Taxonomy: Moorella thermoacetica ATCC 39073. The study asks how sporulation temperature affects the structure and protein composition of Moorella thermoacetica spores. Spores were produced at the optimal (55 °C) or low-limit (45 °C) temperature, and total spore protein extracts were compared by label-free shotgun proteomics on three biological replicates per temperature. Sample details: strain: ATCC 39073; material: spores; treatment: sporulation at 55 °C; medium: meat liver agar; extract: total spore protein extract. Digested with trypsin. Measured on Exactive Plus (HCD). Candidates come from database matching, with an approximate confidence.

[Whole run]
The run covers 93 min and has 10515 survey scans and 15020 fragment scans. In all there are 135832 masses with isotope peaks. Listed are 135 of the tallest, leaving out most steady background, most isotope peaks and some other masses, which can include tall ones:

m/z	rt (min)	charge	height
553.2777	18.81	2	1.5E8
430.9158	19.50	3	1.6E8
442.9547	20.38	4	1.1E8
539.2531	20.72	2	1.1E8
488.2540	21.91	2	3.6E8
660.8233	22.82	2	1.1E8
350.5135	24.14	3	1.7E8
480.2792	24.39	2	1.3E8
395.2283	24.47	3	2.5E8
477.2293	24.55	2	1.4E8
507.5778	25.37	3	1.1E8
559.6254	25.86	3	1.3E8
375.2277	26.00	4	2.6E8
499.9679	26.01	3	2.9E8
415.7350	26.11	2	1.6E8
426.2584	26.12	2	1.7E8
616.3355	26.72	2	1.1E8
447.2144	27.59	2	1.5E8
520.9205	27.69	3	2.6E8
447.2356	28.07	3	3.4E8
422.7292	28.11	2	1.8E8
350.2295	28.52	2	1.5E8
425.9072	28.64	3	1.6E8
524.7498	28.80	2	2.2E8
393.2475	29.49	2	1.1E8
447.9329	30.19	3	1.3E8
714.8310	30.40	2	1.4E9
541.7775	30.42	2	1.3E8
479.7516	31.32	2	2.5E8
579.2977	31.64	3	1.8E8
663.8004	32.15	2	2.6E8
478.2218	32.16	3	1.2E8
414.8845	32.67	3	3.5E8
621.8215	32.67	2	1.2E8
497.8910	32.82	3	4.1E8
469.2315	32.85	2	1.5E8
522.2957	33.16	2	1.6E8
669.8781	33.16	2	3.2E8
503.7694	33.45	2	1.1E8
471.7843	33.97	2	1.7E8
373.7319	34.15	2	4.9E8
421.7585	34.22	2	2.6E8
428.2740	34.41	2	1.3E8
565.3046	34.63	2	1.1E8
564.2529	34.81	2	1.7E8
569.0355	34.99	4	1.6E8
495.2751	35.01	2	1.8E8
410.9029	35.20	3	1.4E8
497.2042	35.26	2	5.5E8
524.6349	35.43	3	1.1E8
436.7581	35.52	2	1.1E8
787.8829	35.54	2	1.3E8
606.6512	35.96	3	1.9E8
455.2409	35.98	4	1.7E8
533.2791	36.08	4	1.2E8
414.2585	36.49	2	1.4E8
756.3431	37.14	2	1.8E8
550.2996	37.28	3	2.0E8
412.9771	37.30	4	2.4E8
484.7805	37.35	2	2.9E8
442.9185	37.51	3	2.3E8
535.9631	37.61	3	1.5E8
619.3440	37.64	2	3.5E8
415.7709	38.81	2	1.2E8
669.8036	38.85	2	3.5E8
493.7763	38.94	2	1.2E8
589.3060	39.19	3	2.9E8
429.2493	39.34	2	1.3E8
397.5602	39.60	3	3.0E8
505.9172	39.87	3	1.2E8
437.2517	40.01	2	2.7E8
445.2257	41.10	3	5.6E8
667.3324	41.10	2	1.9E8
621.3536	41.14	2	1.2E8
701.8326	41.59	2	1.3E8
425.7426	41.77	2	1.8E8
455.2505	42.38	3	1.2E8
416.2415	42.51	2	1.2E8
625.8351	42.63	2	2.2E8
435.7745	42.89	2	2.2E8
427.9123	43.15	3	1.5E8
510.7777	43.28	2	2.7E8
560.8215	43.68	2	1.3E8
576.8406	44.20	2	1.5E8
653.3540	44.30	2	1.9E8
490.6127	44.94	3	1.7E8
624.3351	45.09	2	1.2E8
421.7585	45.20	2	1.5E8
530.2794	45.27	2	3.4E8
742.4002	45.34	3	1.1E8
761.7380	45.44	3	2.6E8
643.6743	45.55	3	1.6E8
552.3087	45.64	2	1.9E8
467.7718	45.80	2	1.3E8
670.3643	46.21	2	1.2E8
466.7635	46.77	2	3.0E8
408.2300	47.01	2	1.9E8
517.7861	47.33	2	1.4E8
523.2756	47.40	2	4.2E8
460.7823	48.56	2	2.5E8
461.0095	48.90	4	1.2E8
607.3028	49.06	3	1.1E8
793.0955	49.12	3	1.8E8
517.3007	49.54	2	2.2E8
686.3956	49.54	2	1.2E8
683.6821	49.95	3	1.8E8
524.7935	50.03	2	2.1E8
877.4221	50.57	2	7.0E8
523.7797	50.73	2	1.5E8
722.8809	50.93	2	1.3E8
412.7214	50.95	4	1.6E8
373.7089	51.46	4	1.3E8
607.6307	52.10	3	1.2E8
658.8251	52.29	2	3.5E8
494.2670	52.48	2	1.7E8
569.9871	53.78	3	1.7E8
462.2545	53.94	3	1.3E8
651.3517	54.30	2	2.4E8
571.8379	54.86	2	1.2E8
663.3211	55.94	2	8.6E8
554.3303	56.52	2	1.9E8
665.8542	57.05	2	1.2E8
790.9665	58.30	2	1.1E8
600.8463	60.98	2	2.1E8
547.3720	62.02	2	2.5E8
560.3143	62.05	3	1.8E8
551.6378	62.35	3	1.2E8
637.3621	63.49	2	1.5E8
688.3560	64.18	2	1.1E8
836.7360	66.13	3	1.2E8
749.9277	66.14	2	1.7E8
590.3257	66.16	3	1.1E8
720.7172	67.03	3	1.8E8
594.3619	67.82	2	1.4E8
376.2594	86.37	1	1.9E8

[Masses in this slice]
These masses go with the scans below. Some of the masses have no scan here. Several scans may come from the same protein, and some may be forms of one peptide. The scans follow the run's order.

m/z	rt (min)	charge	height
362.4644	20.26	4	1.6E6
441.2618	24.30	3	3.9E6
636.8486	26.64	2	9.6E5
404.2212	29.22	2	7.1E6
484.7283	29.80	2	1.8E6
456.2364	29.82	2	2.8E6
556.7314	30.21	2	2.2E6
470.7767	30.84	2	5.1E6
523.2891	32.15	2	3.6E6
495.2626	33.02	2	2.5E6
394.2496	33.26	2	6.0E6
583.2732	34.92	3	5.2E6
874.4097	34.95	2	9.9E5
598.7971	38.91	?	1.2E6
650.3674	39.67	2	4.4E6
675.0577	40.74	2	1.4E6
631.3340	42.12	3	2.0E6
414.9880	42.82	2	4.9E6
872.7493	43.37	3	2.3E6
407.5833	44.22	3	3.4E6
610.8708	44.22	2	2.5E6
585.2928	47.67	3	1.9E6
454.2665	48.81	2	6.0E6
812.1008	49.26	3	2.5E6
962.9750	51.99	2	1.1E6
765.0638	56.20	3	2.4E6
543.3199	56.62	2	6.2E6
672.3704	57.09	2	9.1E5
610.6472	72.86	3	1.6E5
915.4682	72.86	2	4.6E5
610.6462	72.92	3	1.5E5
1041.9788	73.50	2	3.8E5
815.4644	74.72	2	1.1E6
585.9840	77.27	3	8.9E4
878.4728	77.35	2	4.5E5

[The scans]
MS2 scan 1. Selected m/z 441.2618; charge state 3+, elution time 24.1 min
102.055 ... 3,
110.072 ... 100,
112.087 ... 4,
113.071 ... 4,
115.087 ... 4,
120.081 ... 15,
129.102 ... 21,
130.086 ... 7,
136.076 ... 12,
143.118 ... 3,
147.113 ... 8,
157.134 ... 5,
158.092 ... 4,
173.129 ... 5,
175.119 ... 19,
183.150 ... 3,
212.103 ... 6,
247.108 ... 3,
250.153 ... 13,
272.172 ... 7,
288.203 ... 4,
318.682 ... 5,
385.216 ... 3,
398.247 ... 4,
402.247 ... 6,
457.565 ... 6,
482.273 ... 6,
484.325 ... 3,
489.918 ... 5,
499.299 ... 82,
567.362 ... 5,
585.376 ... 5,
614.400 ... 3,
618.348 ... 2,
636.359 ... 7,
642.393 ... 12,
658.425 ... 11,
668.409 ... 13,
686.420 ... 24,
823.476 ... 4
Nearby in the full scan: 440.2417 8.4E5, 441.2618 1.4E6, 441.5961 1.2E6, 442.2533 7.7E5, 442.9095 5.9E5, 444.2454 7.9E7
Plausible peptides:
  RLLTTTHPNIR (99%)
From: Radical SAM (Moth_1786, Q2RHK2)
Fragment assignments: imm. H = 110.07, imm. R-NH3 = 112.09, y1-NH3 = 158.09, y1 = 175.12, int(PN) = 212.10, y4^2+ = 250.15, y2 = 288.20, y5^2+ = 318.68, y3-NH3 = 385.22, y3 = 402.25, y4-NH3 = 482.27, b4 = 484.33, y4 = 499.30, b5-H2O = 567.36, b5 = 585.38, y5 = 636.36, a6 = 658.43, b6-H2O = 668.41, b6 = 686.42, b7 = 823.48

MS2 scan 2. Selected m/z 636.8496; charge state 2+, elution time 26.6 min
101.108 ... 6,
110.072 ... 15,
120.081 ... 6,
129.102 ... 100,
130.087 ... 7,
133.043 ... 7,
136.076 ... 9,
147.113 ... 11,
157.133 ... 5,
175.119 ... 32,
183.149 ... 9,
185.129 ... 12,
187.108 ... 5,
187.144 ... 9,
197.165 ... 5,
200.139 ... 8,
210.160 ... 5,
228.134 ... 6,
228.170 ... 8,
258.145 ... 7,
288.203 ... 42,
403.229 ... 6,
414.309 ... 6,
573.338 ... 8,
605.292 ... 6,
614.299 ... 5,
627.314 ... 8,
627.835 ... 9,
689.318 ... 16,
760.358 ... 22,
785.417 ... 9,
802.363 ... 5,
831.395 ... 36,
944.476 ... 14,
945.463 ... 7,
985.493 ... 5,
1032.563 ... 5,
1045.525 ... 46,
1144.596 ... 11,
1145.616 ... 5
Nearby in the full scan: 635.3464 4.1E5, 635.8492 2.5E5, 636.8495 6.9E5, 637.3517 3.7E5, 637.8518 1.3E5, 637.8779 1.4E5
Plausible peptides:
  KVTIAAGNDDLR (99%)
From: Beta sliding clamp (Moth_0003, Q2RMJ6)
Fragment assignments: a1 = 101.11, int(IA-CO) = 157.13, y1 = 175.12, int(IA) = 185.13, b2-H2O = 210.16, b2 = 228.17, y2 = 288.20, y3 = 403.23, y6 = 689.32, y7 = 760.36, y8 = 831.40, y9 = 944.48, b10 = 985.49, y10 = 1045.53, y11 = 1144.60

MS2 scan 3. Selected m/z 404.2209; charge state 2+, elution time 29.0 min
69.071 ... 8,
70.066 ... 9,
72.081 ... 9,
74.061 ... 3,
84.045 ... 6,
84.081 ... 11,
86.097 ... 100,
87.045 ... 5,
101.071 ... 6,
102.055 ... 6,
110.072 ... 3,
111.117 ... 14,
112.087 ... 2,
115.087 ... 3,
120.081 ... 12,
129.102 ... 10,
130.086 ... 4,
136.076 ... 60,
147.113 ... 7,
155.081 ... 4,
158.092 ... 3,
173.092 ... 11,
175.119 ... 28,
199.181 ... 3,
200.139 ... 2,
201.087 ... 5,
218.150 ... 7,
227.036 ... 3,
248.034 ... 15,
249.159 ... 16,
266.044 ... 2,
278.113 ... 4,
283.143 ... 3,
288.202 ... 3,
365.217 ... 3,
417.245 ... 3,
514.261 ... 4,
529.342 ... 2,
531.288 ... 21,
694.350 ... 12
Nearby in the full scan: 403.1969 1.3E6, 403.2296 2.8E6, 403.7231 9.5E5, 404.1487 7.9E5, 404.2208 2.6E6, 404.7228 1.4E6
Plausible peptides:
  LLADGYR (50%)
  IYAQGQK (20%)
Another sequence also explains some of the peaks.
From: Malonyl CoA-acyl carrier protein transacylase (Moth_0947, Q2RJX6), if the peptide is right
Fragment assignments (top candidate): imm. L/I = 86.10, imm. R-NH3 = 112.09, imm. Y = 136.08, y1-NH3 = 158.09, y1 = 175.12, a2 = 199.18, y6 = 694.35

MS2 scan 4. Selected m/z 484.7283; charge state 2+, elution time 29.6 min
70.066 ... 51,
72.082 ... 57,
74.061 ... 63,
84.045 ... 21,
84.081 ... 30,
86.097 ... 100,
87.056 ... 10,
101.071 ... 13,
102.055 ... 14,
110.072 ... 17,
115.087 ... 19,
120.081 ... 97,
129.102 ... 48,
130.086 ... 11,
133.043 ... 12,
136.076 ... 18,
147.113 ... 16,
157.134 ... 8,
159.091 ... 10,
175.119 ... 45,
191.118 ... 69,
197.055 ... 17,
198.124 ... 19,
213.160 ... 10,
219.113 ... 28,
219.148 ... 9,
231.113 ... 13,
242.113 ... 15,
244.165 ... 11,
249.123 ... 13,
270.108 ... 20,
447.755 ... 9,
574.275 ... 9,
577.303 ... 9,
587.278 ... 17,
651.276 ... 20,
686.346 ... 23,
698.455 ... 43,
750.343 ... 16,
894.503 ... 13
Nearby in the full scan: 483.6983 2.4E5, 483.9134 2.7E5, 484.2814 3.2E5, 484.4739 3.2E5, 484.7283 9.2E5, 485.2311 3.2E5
Plausible peptides:
  AFVDDM(+15.99)VR (90%)
From: Radical SAM (Moth_1786, Q2RHK2)
Fragment assignments: imm. V = 72.08, imm. F = 120.08, y1 = 175.12, a2 = 191.12, b2 = 219.11, y5-CH4SO = 587.28, y5 = 651.28, y6-CH4SO = 686.35, y6 = 750.34

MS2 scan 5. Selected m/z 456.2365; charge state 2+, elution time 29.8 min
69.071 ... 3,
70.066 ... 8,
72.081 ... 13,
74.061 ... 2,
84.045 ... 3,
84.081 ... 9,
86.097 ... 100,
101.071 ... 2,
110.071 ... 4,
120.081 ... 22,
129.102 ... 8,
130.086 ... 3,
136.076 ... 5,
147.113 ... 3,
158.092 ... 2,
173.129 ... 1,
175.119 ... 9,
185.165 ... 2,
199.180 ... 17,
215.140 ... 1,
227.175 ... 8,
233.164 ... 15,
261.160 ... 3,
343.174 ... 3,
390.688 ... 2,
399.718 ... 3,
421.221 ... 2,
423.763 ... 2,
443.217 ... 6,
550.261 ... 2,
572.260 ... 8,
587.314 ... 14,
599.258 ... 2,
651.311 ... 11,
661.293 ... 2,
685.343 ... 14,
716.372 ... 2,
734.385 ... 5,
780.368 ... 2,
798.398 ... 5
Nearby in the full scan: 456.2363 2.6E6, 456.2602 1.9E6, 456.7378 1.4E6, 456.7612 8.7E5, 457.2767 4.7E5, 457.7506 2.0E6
Plausible peptides:
  IFTEM(+15.99)VR (99%)
From: Beta sliding clamp (Moth_0003, Q2RMJ6)
Fragment assignments: imm. V = 72.08, imm. T = 74.06, imm. E-H2O = 84.05, imm. L/I = 86.10, imm. F = 120.08, y1-NH3 = 158.09, y1 = 175.12, a2 = 233.16, b2 = 261.16, y6-H2O^2+ = 390.69, y3 = 421.22, y4 = 550.26, y5-CH4SO = 587.31, y5 = 651.31, y6-CH4SO = 734.39, y6-H2O = 780.37

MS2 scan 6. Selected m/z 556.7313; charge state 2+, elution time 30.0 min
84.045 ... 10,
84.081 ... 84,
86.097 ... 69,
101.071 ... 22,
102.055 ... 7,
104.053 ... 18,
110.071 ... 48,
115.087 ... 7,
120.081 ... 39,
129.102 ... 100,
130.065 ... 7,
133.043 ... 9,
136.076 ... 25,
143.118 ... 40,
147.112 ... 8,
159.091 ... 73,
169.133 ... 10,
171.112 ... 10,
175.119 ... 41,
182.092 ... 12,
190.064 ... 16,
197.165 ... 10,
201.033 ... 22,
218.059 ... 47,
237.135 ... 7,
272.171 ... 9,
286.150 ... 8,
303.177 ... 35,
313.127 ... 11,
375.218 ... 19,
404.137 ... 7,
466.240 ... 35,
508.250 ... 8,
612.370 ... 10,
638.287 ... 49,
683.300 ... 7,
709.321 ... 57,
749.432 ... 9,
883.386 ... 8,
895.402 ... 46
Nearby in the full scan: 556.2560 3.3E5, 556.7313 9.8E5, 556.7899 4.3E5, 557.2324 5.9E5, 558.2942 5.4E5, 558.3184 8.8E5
Plausible peptides:
  GC(+57.02)WAGDYQR (99%)
From: Radical SAM (Moth_1786, Q2RHK2)
Fragment assignments: imm. Q-NH3 = 84.05, imm. Q = 101.07, imm. C(cam) = 133.04, imm. Y = 136.08, imm. W = 159.09, y1 = 175.12, a2 = 190.06, b2 = 218.06, y2-NH3 = 286.15, y2 = 303.18, b3 = 404.14, y3 = 466.24, y5 = 638.29, y6 = 709.32, y7 = 895.40

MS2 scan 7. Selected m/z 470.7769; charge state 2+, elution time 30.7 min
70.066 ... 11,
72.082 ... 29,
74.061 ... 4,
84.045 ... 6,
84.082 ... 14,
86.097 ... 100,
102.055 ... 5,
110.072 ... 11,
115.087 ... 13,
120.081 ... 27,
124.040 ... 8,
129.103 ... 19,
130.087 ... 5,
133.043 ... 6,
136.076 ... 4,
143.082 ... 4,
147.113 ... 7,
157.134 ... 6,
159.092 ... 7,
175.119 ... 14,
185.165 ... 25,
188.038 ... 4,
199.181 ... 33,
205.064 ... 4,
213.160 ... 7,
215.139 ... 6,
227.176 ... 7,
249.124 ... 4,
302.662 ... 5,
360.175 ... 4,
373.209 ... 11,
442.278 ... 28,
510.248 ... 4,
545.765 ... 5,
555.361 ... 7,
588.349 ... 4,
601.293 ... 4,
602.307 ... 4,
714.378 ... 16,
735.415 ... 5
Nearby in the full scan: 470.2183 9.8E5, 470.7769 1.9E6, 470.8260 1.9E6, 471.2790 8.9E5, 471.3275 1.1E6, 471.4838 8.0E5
Plausible peptides:
  LILNNPEK (98%)
From: Radical SAM (Moth_1786, Q2RHK2)
Fragment assignments: imm. P = 70.07, imm. E-H2O = 84.05, imm. K-NH3 = 84.08, imm. L/I = 86.10, imm. E = 102.06, y1-H2O = 129.10, y1-NH3 = 130.09, y1 = 147.11, a2 = 199.18, b2 = 227.18, y3 = 373.21, y5 = 601.29, y6 = 714.38

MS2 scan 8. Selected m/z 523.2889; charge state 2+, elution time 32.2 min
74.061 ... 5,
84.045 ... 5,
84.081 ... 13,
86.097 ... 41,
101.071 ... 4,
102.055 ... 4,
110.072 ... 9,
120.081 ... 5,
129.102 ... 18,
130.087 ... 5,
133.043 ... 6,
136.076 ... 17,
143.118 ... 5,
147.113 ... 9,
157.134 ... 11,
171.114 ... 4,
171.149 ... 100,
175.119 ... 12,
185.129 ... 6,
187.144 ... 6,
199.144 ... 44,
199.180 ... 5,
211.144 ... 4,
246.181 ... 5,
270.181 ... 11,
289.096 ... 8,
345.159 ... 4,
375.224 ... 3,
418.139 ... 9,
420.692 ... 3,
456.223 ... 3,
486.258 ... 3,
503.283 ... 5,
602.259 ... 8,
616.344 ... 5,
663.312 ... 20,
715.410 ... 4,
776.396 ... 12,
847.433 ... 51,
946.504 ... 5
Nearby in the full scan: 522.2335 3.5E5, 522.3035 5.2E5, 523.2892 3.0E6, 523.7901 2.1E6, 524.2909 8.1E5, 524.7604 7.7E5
Plausible peptides:
  VVALC(+57.02)QEVK (50%)
  VVAIC(+57.02)QEVK (50%)
These differ only by I and L, which have the same mass.
From: Malonyl CoA-acyl carrier protein transacylase (Moth_0947, Q2RJX6)
Fragment assignments (top candidate): imm. E-H2O = 84.05, imm. K-NH3 = 84.08, imm. L/I = 86.10, imm. Q = 101.07, imm. E = 102.06, y1-H2O = 129.10, y1-NH3 = 130.09, imm. C(cam) = 133.04, int(VA-CO) = 143.12, y1 = 147.11, int(AL-CO) = 157.13, int(VA) = 171.11, a2 = 171.15, int(AL) = 185.13, b2 = 199.14, y2 = 246.18, b3 = 270.18, int(C(+57.02)Q) = 289.10, int(ALC(+57.02)) = 345.16, y3 = 375.22, int(C(+57.02)QE) = 418.14, y4-NH3 = 486.26, y4 = 503.28, y5 = 663.31, y6 = 776.40, y7 = 847.43, y8 = 946.50

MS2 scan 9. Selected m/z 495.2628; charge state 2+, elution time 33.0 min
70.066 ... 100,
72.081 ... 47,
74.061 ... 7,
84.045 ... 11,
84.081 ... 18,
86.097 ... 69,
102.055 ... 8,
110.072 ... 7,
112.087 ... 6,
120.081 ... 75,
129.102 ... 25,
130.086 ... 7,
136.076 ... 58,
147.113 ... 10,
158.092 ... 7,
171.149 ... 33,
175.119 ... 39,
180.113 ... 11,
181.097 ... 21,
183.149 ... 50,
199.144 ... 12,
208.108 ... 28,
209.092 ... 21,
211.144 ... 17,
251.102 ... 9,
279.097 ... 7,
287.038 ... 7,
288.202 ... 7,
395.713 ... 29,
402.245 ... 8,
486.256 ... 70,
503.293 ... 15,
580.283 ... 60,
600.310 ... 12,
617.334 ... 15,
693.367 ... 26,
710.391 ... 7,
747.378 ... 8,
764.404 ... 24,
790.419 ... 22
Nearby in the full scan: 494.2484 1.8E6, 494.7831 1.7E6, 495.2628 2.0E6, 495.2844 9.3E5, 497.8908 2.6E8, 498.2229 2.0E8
Plausible peptides:
  QPFNTNLR (99%)
From: Radical SAM (Moth_1786, Q2RHK2)
Fragment assignments: imm. P = 70.07, imm. T = 74.06, imm. Q-NH3 = 84.05, imm. L/I = 86.10, imm. R-NH3 = 112.09, imm. F = 120.08, y1-NH3 = 158.09, y1 = 175.12, b2-H2O = 208.11, b2-NH3 = 209.09, y2 = 288.20, y3 = 402.25, p-H2O^2+ = 486.26, y4 = 503.29, y5-NH3 = 600.31, y5 = 617.33, y6-NH3 = 747.38, y6 = 764.40

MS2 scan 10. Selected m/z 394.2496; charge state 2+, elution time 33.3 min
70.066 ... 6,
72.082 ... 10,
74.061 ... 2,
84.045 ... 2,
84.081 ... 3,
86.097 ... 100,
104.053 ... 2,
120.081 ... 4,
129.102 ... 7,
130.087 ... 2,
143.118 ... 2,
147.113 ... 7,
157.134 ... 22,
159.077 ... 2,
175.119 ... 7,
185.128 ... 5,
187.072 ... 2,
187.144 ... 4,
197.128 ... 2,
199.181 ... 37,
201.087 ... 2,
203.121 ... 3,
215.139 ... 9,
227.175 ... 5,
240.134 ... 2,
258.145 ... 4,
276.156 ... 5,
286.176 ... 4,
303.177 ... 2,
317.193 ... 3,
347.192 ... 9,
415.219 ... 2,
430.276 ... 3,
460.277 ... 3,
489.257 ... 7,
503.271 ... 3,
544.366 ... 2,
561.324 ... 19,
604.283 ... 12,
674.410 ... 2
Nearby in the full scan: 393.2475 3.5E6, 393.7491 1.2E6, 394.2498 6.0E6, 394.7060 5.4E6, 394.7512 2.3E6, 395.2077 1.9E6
Plausible peptides:
  LITLAEK (99%)
From: Radical SAM (Moth_1786, Q2RHK2)
Fragment assignments: imm. T = 74.06, imm. E-H2O = 84.05, imm. K-NH3 = 84.08, imm. L/I = 86.10, y1-H2O = 129.10, y1-NH3 = 130.09, y1 = 147.11, int(LA-CO) = 157.13, int(LA) = 185.13, int(IT-CO) = 187.14, int(IT-H2O) = 197.13, a2 = 199.18, int(AE) = 201.09, int(IT) = 215.14, b2 = 227.18, y2-H2O = 258.15, y2 = 276.16, int(TLA) = 286.18, y3 = 347.19, int(TLAE) = 415.22, y4 = 460.28, y5 = 561.32, y6 = 674.41

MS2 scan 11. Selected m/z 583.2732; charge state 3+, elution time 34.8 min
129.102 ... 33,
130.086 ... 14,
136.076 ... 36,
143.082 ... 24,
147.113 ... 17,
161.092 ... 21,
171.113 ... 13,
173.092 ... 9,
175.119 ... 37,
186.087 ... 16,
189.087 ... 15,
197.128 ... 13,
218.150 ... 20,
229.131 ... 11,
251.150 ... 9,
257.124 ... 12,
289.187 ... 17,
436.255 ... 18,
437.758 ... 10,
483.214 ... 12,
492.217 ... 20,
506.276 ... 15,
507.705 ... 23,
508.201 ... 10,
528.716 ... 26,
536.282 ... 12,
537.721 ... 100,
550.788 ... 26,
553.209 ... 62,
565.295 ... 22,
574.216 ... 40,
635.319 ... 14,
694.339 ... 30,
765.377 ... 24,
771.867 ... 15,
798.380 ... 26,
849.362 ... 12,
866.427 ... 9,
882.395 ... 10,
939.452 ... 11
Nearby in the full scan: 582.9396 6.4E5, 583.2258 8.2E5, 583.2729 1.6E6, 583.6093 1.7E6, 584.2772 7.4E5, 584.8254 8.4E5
Plausible peptides:
  STQLHADETAEEFAAK (99%)
From: Radical SAM (Moth_1786, Q2RHK2)
Fragment assignments: y1-H2O = 129.10, y1-NH3 = 130.09, y1 = 147.11, a2 = 161.09, b2 = 189.09, y2 = 218.15, y3 = 289.19, y4 = 436.26, y5 = 565.30, y6 = 694.34, y7 = 765.38, y8 = 866.43, b8 = 882.40

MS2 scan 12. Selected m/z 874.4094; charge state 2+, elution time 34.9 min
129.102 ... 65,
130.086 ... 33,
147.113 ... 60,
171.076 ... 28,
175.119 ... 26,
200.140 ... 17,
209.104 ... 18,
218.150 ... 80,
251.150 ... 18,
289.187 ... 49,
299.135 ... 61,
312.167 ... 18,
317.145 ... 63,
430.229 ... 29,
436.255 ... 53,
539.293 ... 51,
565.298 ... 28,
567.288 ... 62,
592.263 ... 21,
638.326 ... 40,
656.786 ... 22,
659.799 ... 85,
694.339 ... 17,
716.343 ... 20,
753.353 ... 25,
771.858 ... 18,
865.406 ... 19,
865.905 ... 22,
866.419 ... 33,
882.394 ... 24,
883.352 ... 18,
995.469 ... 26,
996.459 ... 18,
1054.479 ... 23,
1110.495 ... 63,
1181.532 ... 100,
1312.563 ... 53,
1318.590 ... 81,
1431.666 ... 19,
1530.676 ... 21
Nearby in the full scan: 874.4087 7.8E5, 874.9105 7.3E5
The same neutral mass as scan 11, in a different charge state and at about the same time. The peaks in common include that scan's b8, y1, y2, y3, y4, y5, y6 and y8.
Plausible peptides:
  STQLHADETAEEFAAK (99%)
From: Radical SAM (Moth_1786, Q2RHK2)
Fragment assignments: y1-H2O = 129.10, y1-NH3 = 130.09, y1 = 147.11, b2-H2O = 171.08, y2-H2O = 200.14, int(HA) = 209.10, y2 = 218.15, int(LH) = 251.15, y3 = 289.19, b3-H2O = 299.14, b3 = 317.15, b4 = 430.23, y4 = 436.26, a5 = 539.29, y5 = 565.30, b5 = 567.29, b11^2+ = 592.26, b6 = 638.33, b12^2+ = 656.79, y12^2+ = 659.80, y6 = 694.34, y13^2+ = 716.34, b7 = 753.35, y14-NH3^2+ = 771.86, p-H2O^2+ = 865.41, p-H2O^2+ isotope = 865.91, y8 = 866.42, b8 = 882.39, y9 = 995.47, b10 = 1054.48, y10 = 1110.50, y11 = 1181.53, b12 = 1312.56, y12 = 1318.59, y13 = 1431.67, b14 = 1530.68

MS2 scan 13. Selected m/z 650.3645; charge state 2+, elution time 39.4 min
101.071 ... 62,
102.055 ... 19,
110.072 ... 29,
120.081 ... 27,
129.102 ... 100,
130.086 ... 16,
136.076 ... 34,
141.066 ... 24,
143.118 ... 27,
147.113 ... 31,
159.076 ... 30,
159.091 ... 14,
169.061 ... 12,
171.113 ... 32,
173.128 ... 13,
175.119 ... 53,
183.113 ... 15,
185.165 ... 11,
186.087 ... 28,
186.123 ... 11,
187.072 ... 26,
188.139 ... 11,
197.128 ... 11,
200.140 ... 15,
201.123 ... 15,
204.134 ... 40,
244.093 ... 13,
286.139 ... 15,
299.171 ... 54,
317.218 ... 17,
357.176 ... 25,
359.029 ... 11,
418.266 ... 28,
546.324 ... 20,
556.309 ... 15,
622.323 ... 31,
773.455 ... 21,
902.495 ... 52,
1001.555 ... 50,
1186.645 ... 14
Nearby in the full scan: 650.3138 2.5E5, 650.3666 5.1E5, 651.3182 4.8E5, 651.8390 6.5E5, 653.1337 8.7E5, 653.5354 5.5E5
Plausible peptides:
  IGQVENIQTLGK (99%)
From: Malonyl CoA-acyl carrier protein transacylase (Moth_0947, Q2RJX6)
Fragment assignments: imm. Q = 101.07, imm. E = 102.06, y1-H2O = 129.10, y1-NH3 = 130.09, a2 = 143.12, y1 = 147.11, b2 = 171.11, y2-H2O = 186.12, y2 = 204.13, b3 = 299.17, y3 = 317.22, int(QVE) = 357.18, y4 = 418.27, y5 = 546.32, y10-H2O^2+ = 556.31, y7 = 773.46, y8 = 902.50, y9 = 1001.56, y11 = 1186.65

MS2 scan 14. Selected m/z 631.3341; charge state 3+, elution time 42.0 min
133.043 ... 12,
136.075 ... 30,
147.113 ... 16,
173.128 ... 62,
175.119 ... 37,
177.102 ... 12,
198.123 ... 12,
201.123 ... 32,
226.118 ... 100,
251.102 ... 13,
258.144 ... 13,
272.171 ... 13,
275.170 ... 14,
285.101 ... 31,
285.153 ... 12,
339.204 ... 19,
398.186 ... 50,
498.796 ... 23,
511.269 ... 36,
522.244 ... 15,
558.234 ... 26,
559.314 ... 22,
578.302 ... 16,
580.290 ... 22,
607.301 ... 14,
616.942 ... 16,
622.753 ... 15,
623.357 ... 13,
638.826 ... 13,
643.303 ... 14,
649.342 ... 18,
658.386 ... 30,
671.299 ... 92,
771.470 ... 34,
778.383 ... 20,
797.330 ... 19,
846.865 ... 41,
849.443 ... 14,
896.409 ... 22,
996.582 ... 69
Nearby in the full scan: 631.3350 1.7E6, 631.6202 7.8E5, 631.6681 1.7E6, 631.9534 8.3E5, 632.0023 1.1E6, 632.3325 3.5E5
Plausible peptides:
  M(+15.99)HILC(+57.02)PQPQLVNAVQK (99%)
From: Beta sliding clamp (Moth_0003, Q2RMJ6)
Fragment assignments: imm. C(cam) = 133.04, y1 = 147.11, int(PQ-CO) = 198.12, int(PQ) = 226.12, y2-NH3 = 258.14, y2 = 275.17, b2 = 285.10, int(VNA) = 285.15, int(PQL) = 339.20, b3 = 398.19, y9^2+ = 498.80, b4 = 511.27, y5 = 559.31, b5-CH4SO = 607.30, a5 = 643.30, y6 = 658.39, b5 = 671.30, y7 = 771.47, b7 = 896.41, y9 = 996.58

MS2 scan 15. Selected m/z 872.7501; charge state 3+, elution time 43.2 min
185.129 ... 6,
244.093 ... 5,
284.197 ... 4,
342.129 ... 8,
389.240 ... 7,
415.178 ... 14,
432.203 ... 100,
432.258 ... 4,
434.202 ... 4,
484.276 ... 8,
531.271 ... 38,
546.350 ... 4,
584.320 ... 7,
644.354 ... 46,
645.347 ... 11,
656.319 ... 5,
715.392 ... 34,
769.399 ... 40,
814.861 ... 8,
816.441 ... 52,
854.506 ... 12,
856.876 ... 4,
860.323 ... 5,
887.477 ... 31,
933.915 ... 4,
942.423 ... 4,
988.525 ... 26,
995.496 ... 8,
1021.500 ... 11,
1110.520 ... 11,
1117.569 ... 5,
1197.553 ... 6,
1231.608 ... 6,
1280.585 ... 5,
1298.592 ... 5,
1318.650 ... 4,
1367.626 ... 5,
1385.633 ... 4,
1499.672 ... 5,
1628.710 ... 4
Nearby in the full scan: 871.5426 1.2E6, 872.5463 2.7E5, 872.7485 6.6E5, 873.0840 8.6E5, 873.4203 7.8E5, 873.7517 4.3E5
Plausible peptides:
  LAVYHGQPEDSTSNETATALVPC(+57.02)R (99%)
From: Beta sliding clamp (Moth_0003, Q2RMJ6)
Fragment assignments: b2 = 185.13, int(NE) = 244.09, b3 = 284.20, int(PED) = 342.13, y3-NH3 = 415.18, y3 = 432.20, y4 = 531.27, b5 = 584.32, y5 = 644.35, y6 = 715.39, b7 = 769.40, b15^2+ = 814.86, y7 = 816.44, b16-NH3^2+ = 856.88, y8 = 887.48, b18-H2O^2+ = 942.42, y9 = 988.53, b9 = 995.50, b10 = 1110.52, y10 = 1117.57, b11 = 1197.55, y11 = 1231.61, b12-H2O = 1280.59, b12 = 1298.59, y12 = 1318.65, b13-H2O = 1367.63, b13 = 1385.63, b14 = 1499.67, b15 = 1628.71

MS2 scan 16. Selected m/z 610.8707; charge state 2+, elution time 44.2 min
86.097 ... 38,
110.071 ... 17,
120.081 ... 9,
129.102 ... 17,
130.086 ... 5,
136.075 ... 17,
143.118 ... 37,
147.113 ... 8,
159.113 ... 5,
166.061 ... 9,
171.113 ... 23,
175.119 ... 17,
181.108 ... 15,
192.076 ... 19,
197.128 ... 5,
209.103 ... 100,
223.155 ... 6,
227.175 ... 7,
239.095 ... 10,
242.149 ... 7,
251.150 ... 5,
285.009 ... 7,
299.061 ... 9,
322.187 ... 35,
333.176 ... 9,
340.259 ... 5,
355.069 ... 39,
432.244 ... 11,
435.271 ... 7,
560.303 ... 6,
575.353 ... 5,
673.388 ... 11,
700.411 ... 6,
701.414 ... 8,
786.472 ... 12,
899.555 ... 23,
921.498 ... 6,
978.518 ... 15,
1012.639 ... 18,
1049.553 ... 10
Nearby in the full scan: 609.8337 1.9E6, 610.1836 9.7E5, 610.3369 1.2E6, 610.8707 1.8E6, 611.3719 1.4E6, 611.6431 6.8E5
Plausible peptides:
  AHIIILQVGEK (99%)
From: Beta sliding clamp (Moth_0003, Q2RMJ6)
Fragment assignments: imm. L/I = 86.10, imm. H = 110.07, y1-H2O = 129.10, y1-NH3 = 130.09, y1 = 147.11, a2 = 181.11, b2 = 209.10, int(HI-CO) = 223.16, int(II) = 227.18, int(LQ) = 242.15, int(HI) = 251.15, b3 = 322.19, y3 = 333.18, int(III) = 340.26, y4 = 432.24, b4 = 435.27, y5 = 560.30, y10^2+ = 575.35, y6 = 673.39, y7 = 786.47, y8 = 899.56, y9 = 1012.64

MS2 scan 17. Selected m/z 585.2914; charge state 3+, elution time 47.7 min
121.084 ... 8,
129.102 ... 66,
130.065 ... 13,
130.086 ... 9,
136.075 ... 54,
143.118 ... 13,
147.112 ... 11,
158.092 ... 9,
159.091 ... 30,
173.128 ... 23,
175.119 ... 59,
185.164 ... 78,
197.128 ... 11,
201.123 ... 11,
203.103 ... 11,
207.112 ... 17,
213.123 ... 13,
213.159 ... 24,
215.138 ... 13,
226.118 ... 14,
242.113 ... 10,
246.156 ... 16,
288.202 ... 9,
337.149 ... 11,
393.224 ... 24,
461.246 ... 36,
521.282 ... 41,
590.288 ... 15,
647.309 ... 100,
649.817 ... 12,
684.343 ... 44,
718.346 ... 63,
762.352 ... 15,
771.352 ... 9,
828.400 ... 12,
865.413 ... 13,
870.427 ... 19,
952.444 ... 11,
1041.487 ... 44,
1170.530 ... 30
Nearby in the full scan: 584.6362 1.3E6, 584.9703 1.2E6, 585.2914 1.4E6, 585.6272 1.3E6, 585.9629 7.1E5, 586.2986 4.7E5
Plausible peptides:
  VLENKEGNWYQFAR (99%)
From: Radical SAM (Moth_1786, Q2RHK2)
Fragment assignments: imm. Y = 136.08, y1-NH3 = 158.09, imm. W = 159.09, y1 = 175.12, a2 = 185.16, b2 = 213.16, y2 = 246.16, y3 = 393.22, y4 = 521.28, y10^2+ = 649.82, y5 = 684.34, y12-H2O^2+ = 762.35, y12^2+ = 771.35, y6 = 870.43, y8 = 1041.49, y9 = 1170.53
Another precursor seems to contribute: TEKNLLTSFAGESQAR (3+), giving y4 = 461.25, y5 = 590.29, y6 = 647.31, y7 = 718.35, y8 = 865.41, y9 = 952.44

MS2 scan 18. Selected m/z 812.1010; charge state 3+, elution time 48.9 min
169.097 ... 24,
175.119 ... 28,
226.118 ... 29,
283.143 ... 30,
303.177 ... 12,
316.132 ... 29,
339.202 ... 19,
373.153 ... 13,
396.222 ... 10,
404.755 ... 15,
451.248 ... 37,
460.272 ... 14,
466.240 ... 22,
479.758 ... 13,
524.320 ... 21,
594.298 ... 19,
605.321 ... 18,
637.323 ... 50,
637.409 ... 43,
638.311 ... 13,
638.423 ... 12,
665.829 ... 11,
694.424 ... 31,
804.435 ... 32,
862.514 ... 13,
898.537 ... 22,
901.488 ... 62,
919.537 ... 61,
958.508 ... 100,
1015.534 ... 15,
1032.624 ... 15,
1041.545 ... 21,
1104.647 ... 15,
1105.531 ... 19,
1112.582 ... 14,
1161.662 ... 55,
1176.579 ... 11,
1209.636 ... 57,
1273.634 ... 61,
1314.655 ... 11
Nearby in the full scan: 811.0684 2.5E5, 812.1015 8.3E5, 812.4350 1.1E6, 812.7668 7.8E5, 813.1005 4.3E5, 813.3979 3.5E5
Plausible peptides: no peptide assigned

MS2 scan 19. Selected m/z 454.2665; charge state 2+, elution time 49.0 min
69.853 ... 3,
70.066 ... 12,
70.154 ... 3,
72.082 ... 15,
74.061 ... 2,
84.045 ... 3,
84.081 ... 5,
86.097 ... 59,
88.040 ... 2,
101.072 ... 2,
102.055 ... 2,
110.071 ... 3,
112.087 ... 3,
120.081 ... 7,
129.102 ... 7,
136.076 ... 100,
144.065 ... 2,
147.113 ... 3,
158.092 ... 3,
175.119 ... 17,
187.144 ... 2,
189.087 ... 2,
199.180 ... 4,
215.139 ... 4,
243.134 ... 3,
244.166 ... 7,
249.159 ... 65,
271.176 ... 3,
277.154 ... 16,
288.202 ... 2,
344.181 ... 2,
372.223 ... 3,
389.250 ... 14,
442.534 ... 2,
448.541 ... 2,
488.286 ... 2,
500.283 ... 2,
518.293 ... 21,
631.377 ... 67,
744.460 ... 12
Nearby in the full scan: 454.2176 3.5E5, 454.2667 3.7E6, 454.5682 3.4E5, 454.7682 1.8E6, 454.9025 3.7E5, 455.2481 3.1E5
Plausible peptides:
  YLLETLR (65%)
  YILETLR (35%)
These differ only by I and L, which have the same mass.
From: Beta sliding clamp (Moth_0003, Q2RMJ6)
Fragment assignments (top candidate): imm. T = 74.06, imm. E-H2O = 84.05, imm. L/I = 86.10, imm. E = 102.06, imm. R-NH3 = 112.09, imm. Y = 136.08, y1-NH3 = 158.09, y1 = 175.12, int(TL-CO) = 187.14, int(TL) = 215.14, int(LE) = 243.13, a2 = 249.16, y2-NH3 = 271.18, b2 = 277.15, y2 = 288.20, int(LET) = 344.18, y3 = 389.25, y4-H2O = 500.28, y4 = 518.29, y5 = 631.38, y6 = 744.46

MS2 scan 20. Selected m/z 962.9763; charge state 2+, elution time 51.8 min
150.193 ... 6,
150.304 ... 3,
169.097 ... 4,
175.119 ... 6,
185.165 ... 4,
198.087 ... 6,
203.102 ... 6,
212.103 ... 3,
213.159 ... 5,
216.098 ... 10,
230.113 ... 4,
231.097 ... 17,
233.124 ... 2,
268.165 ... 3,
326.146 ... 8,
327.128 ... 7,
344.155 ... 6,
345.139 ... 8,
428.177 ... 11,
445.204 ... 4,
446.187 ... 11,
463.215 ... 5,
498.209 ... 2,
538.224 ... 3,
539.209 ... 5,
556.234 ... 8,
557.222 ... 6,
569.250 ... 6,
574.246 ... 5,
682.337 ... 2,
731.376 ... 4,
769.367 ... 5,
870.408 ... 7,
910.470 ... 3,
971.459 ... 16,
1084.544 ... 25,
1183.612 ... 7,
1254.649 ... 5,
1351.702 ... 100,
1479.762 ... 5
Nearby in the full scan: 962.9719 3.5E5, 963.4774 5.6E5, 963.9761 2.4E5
Plausible peptides:
  TENTQPAVLTTSIAC(+57.02)YR (99%)
From: Malonyl CoA-acyl carrier protein transacylase (Moth_0947, Q2RJX6)
Fragment assignments: int(PA) = 169.10, y1 = 175.12, int(VL-CO) = 185.17, int(NT-H2O) = 198.09, a2 = 203.10, int(TQ-H2O) = 212.10, int(VL) = 213.16, int(NT) = 216.10, int(TQ) = 230.11, b2 = 231.10, int(PAV) = 268.17, int(NTQ-H2O) = 326.15, b3-H2O = 327.13, int(NTQ) = 344.16, b3 = 345.14, b4-H2O = 428.18, b4 = 446.19, y3 = 498.21, b5-H2O = 556.23, b5-NH3 = 557.22, y4 = 569.25, b5 = 574.25, y5 = 682.34, y13-H2O^2+ = 731.38, y6 = 769.37, y7 = 870.41, y8 = 971.46, y9 = 1084.54, y10 = 1183.61, y11 = 1254.65, y12 = 1351.70, y13 = 1479.76

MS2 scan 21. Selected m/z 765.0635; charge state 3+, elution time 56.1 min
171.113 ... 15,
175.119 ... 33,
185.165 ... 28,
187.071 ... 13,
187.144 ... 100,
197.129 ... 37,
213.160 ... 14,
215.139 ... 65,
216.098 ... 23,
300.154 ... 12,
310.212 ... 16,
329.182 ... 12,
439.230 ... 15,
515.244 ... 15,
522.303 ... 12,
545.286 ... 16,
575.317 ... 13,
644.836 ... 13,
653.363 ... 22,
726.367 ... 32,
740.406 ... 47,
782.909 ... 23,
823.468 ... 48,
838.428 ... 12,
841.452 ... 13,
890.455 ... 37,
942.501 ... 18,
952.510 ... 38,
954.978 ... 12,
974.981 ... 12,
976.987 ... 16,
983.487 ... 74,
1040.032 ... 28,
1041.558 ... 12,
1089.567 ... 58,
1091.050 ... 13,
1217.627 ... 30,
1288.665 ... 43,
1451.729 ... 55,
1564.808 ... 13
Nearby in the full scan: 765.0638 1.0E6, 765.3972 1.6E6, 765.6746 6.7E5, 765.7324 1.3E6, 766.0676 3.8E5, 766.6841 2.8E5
Plausible peptides:
  ITIGESQIYAQHEGLTLYTR (99%)
From: Beta sliding clamp (Moth_0003, Q2RMJ6)
Fragment assignments: int(IG) = 171.11, y1 = 175.12, int(GE) = 187.07, a2 = 187.14, b2-H2O = 197.13, b2 = 215.14, int(SQ) = 216.10, int(IGE) = 300.15, b3-H2O = 310.21, int(SQI) = 329.18, y3 = 439.23, y9^2+ = 545.29, y11^2+ = 644.84, y5 = 653.36, y12^2+ = 726.37, y13^2+ = 782.91, y7 = 823.47, y14-NH3^2+ = 838.43, y15^2+ = 890.46, y8 = 952.51, y16^2+ = 954.98, y17-NH3^2+ = 974.98, y17^2+ = 983.49, y18^2+ = 1040.03, y9 = 1089.57, y10 = 1217.63, y11 = 1288.67, y12 = 1451.73, y13 = 1564.81

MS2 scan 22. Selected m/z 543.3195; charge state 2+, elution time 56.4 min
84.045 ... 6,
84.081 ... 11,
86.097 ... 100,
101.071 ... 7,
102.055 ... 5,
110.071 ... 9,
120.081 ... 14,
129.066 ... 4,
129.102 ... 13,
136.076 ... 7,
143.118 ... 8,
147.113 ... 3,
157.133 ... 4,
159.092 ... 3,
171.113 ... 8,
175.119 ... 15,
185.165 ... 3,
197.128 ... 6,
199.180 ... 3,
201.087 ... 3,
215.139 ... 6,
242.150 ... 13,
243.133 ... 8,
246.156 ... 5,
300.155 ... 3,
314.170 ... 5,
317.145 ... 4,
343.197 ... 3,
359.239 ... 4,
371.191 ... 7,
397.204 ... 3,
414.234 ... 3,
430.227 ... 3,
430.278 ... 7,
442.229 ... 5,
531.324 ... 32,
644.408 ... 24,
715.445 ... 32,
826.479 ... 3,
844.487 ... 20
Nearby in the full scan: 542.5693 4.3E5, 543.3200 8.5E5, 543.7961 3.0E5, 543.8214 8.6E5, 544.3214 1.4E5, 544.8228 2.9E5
Plausible peptides:
  AGLEAITALAR (99%)
From: Malonyl CoA-acyl carrier protein transacylase (Moth_0947, Q2RJX6)
Fragment assignments: imm. E-H2O = 84.05, imm. L/I = 86.10, a2 = 101.07, imm. E = 102.06, b2 = 129.07, int(GL-CO) = 143.12, int(GL) = 171.11, y1 = 175.12, int(IT-H2O) = 197.13, int(EA) = 201.09, int(IT) = 215.14, b3 = 242.15, int(LE) = 243.13, y2 = 246.16, int(GLE) = 300.16, int(LEA) = 314.17, a4 = 343.20, y3 = 359.24, b4 = 371.19, y8-NH3^2+ = 414.23, y4 = 430.28, b5 = 442.23, y5 = 531.32, y6 = 644.41, y7 = 715.45, y8-H2O = 826.48, y8 = 844.49

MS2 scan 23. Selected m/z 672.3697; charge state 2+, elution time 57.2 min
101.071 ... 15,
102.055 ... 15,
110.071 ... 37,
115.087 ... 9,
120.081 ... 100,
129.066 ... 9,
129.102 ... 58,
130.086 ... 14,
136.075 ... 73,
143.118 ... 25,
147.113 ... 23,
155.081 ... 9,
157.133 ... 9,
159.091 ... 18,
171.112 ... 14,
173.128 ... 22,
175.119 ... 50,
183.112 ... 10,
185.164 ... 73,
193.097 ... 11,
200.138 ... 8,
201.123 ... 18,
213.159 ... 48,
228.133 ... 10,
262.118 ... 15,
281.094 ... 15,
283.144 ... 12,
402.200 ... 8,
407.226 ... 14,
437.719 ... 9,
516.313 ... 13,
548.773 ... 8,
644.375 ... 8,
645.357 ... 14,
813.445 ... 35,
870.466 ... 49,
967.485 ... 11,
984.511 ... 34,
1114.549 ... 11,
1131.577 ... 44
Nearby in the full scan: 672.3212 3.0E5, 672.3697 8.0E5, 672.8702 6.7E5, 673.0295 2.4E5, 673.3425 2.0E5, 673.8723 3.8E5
Plausible peptides:
  LVFNGPAEELVR (99%)
From: Malonyl CoA-acyl carrier protein transacylase (Moth_0947, Q2RJX6)
Fragment assignments: imm. E = 102.06, imm. F = 120.08, int(GP) = 155.08, y1 = 175.12, a2 = 185.16, b2 = 213.16, int(FN) = 262.12, y7^2+ = 407.23, y4 = 516.31, y5 = 645.36, y7 = 813.45, y8 = 870.47, y9-NH3 = 967.49, y9 = 984.51, y10-NH3 = 1114.55, y10 = 1131.58

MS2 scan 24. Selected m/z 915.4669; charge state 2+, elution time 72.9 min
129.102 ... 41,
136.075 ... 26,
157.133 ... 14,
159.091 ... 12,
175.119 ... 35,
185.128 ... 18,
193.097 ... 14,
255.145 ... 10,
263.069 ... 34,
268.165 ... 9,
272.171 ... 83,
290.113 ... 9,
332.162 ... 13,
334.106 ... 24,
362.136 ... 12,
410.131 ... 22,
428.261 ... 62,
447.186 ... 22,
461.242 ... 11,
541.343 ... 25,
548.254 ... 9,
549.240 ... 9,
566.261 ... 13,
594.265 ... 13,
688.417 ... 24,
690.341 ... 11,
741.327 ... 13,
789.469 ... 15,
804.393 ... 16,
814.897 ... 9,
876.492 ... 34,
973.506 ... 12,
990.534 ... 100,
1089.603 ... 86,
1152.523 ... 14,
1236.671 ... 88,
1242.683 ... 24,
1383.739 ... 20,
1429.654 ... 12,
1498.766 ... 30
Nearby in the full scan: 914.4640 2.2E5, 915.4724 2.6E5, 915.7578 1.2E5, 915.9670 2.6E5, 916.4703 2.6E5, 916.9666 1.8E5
Plausible peptides:
  LAM(+15.99)DFFVNSTFIGVPR (99%)
From: Radical SAM (Moth_1786, Q2RHK2)
Fragment assignments: a2 = 157.13, y1 = 175.12, b2 = 185.13, y2-NH3 = 255.15, int(M(+15.99)D) = 263.07, b3-CH4SO = 268.17, y2 = 272.17, b3 = 332.16, int(AM(+15.99)D) = 334.11, y4 = 428.26, b4 = 447.19, y5 = 541.34, y6 = 688.42, b6 = 741.33, y14-NH3^2+ = 814.90, y8 = 876.49, y9-NH3 = 973.51, y9 = 990.53, y10 = 1089.60, y11 = 1236.67, y12 = 1383.74, y13 = 1498.77

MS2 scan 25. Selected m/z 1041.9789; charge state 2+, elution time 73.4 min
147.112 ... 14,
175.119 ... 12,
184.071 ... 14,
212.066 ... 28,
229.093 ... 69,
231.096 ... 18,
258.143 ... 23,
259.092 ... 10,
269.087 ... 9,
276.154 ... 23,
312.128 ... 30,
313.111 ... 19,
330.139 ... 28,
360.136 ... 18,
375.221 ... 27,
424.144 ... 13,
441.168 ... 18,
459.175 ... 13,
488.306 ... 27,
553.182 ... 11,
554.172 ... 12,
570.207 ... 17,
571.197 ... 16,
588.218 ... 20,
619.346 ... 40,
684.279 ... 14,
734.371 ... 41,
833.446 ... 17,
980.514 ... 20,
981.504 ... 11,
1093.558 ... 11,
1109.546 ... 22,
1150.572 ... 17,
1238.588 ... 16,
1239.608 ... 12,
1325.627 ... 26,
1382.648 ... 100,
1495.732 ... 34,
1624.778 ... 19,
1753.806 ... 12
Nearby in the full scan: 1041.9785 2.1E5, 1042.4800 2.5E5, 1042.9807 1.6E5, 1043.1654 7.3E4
Plausible peptides:
  NNTEELGSEEFVDMLVEK (99%)
From: Radical SAM (Moth_1786, Q2RHK2)
Fragment assignments: y1 = 147.11, b2-NH3 = 212.07, b2 = 229.09, int(TE) = 231.10, y2-H2O = 258.14, int(EE) = 259.09, y2 = 276.15, b3-H2O = 312.13, b3-NH3 = 313.11, b3 = 330.14, int(TEE) = 360.14, y3 = 375.22, b4-H2O = 441.17, b4 = 459.18, y4 = 488.31, b5-H2O = 570.21, b5-NH3 = 571.20, b5 = 588.22, y5 = 619.35, b6-NH3 = 684.28, y6 = 734.37, y7 = 833.45, y8 = 980.51, y9 = 1109.55, y10 = 1238.59, y11 = 1325.63, y12 = 1382.65, y13 = 1495.73, y14 = 1624.78, y15 = 1753.81

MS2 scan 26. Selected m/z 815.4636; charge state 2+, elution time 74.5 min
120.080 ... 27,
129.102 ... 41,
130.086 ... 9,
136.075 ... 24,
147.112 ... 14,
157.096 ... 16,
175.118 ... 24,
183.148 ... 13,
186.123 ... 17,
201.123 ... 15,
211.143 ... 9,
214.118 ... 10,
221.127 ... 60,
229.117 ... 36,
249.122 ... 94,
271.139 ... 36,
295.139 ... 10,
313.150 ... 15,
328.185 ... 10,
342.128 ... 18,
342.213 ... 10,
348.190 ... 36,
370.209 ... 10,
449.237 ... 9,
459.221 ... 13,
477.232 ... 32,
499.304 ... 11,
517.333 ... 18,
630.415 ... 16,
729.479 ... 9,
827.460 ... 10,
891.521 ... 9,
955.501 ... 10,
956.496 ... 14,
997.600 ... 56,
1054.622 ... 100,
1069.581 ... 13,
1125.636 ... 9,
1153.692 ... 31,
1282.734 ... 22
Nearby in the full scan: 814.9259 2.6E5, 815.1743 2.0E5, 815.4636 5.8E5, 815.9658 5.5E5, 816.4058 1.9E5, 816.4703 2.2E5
Plausible peptides:
  TFVEVGPGNVLSGLIK (99%)
From: Malonyl CoA-acyl carrier protein transacylase (Moth_0947, Q2RJX6)
Fragment assignments: imm. F = 120.08, y1-H2O = 129.10, y1-NH3 = 130.09, y1 = 147.11, int(VG) = 157.10, int(NV-CO) = 186.12, int(LS) = 201.12, int(NV) = 214.12, a2 = 221.13, int(VE) = 229.12, b2 = 249.12, int(GNV) = 271.14, int(VEV) = 328.19, b3 = 348.19, a4 = 449.24, b4-H2O = 459.22, b4 = 477.23, y10^2+ = 499.30, y5 = 517.33, y6 = 630.42, y7 = 729.48, y10 = 997.60, y11 = 1054.62, y12 = 1153.69, y13 = 1282.73

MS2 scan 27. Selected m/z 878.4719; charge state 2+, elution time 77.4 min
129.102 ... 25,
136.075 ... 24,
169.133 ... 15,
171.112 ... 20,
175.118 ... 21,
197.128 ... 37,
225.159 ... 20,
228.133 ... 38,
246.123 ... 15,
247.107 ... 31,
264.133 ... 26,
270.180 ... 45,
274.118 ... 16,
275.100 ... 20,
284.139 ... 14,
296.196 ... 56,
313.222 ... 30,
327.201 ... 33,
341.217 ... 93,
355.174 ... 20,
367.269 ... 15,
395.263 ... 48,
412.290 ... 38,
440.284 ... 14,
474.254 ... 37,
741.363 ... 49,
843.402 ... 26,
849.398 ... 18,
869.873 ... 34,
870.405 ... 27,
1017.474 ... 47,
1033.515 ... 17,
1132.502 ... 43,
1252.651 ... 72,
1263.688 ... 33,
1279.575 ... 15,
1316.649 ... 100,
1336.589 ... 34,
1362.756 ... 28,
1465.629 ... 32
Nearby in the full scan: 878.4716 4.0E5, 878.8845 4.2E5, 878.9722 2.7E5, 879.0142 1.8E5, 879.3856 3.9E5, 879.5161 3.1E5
Plausible peptides:
  LGVAVPWAILM(+15.99)DPTEK (90%)
From: Radical SAM (Moth_1786, Q2RHK2)
Fragment assignments: y1-H2O = 129.10, b2 = 171.11, int(GVA) = 228.13, b3 = 270.18, a4 = 313.22, int(GVAV) = 327.20, b4 = 341.22, int(PWA) = 355.17, a5 = 412.29, b5 = 440.28, y4 = 474.25, y7 = 849.40, y9 = 1033.52, y11-CH4SO = 1252.65, y11 = 1316.65
Another precursor seems to contribute: QYEGFDFEGFFQSR (2+), giving y1 = 175.12, y6 = 741.36, y7 = 870.41, y8 = 1017.47, y9 = 1132.50, y10 = 1279.58, y11 = 1336.59, y12 = 1465.63

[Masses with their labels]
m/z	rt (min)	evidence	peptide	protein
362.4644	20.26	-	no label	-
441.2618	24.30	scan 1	RLLTTTHPNIR	Radical SAM (Q2RHK2)
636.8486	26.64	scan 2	KVTIAAGNDDLR	Beta sliding clamp (Q2RMJ6)
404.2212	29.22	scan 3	LLADGYR (uncertain)	Malonyl CoA-acyl carrier protein transacylase (Q2RJX6), if the peptide is right
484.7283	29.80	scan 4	AFVDDM(+15.99)VR	Radical SAM (Q2RHK2)
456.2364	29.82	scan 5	IFTEM(+15.99)VR	Beta sliding clamp (Q2RMJ6)
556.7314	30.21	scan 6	GC(+57.02)WAGDYQR	Radical SAM (Q2RHK2)
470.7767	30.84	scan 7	LILNNPEK	Radical SAM (Q2RHK2)
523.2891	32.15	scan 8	VVALC(+57.02)QEVK (I or L uncertain)	Malonyl CoA-acyl carrier protein transacylase (Q2RJX6)
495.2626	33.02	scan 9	QPFNTNLR	Radical SAM (Q2RHK2)
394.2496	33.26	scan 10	LITLAEK	Radical SAM (Q2RHK2)
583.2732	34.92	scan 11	STQLHADETAEEFAAK	Radical SAM (Q2RHK2)
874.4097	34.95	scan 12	STQLHADETAEEFAAK	Radical SAM (Q2RHK2)
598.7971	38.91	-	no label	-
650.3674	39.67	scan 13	IGQVENIQTLGK	Malonyl CoA-acyl carrier protein transacylase (Q2RJX6)
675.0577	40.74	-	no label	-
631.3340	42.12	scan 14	M(+15.99)HILC(+57.02)PQPQLVNAVQK	Beta sliding clamp (Q2RMJ6)
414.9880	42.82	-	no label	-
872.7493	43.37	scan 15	LAVYHGQPEDSTSNETATALVPC(+57.02)R	Beta sliding clamp (Q2RMJ6)
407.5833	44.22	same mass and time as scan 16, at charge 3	AHIIILQVGEK	Beta sliding clamp (Q2RMJ6)
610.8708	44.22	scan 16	AHIIILQVGEK	Beta sliding clamp (Q2RMJ6)
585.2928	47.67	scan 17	VLENKEGNWYQFAR	Radical SAM (Q2RHK2)
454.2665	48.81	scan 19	YLLETLR (I or L uncertain)	Beta sliding clamp (Q2RMJ6)
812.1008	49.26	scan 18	no label	-
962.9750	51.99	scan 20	TENTQPAVLTTSIAC(+57.02)YR	Malonyl CoA-acyl carrier protein transacylase (Q2RJX6)
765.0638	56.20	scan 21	ITIGESQIYAQHEGLTLYTR	Beta sliding clamp (Q2RMJ6)
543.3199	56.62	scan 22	AGLEAITALAR	Malonyl CoA-acyl carrier protein transacylase (Q2RJX6)
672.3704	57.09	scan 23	LVFNGPAEELVR	Malonyl CoA-acyl carrier protein transacylase (Q2RJX6)
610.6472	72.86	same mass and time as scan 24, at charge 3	LAM(+15.99)DFFVNSTFIGVPR	Radical SAM (Q2RHK2)
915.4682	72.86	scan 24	LAM(+15.99)DFFVNSTFIGVPR	Radical SAM (Q2RHK2)
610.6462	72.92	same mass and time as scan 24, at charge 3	LAM(+15.99)DFFVNSTFIGVPR	Radical SAM (Q2RHK2)
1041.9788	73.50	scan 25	NNTEELGSEEFVDMLVEK	Radical SAM (Q2RHK2)
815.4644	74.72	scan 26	TFVEVGPGNVLSGLIK	Malonyl CoA-acyl carrier protein transacylase (Q2RJX6)
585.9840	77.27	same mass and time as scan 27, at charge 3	LGVAVPWAILM(+15.99)DPTEK	Radical SAM (Q2RHK2)
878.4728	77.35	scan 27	LGVAVPWAILM(+15.99)DPTEK	Radical SAM (Q2RHK2)

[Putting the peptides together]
- Scans 1, 4, 6, 7, 9, 10, 11, 12, 17, 24, 25 and 27: 11 peptides of Radical SAM (Moth_1786, Q2RHK2). These scans cover residues 19-26, 31-37, 54-78, 81-96, 104-119, 126-134, 196-203, 255-272, 381-388 and 411-426 of its 461 residues.
- Scans 2, 5, 14, 15, 16, 19 and 21: 7 peptides of Beta sliding clamp (Moth_0003, Q2RMJ6). These scans cover residues 1-16, 73-79, 140-151, 178-201, 219-238, 285-295 and 330-336 of its 374 residues.
- Scans 8, 13, 20, 22, 23 and 26: 6 peptides of Malonyl CoA-acyl carrier protein transacylase (Moth_0947, Q2RJX6). These scans cover residues 47-75, 142-150, 172-182, 269-284 and 292-303 of its 312 residues. Scan 3 may belong here too.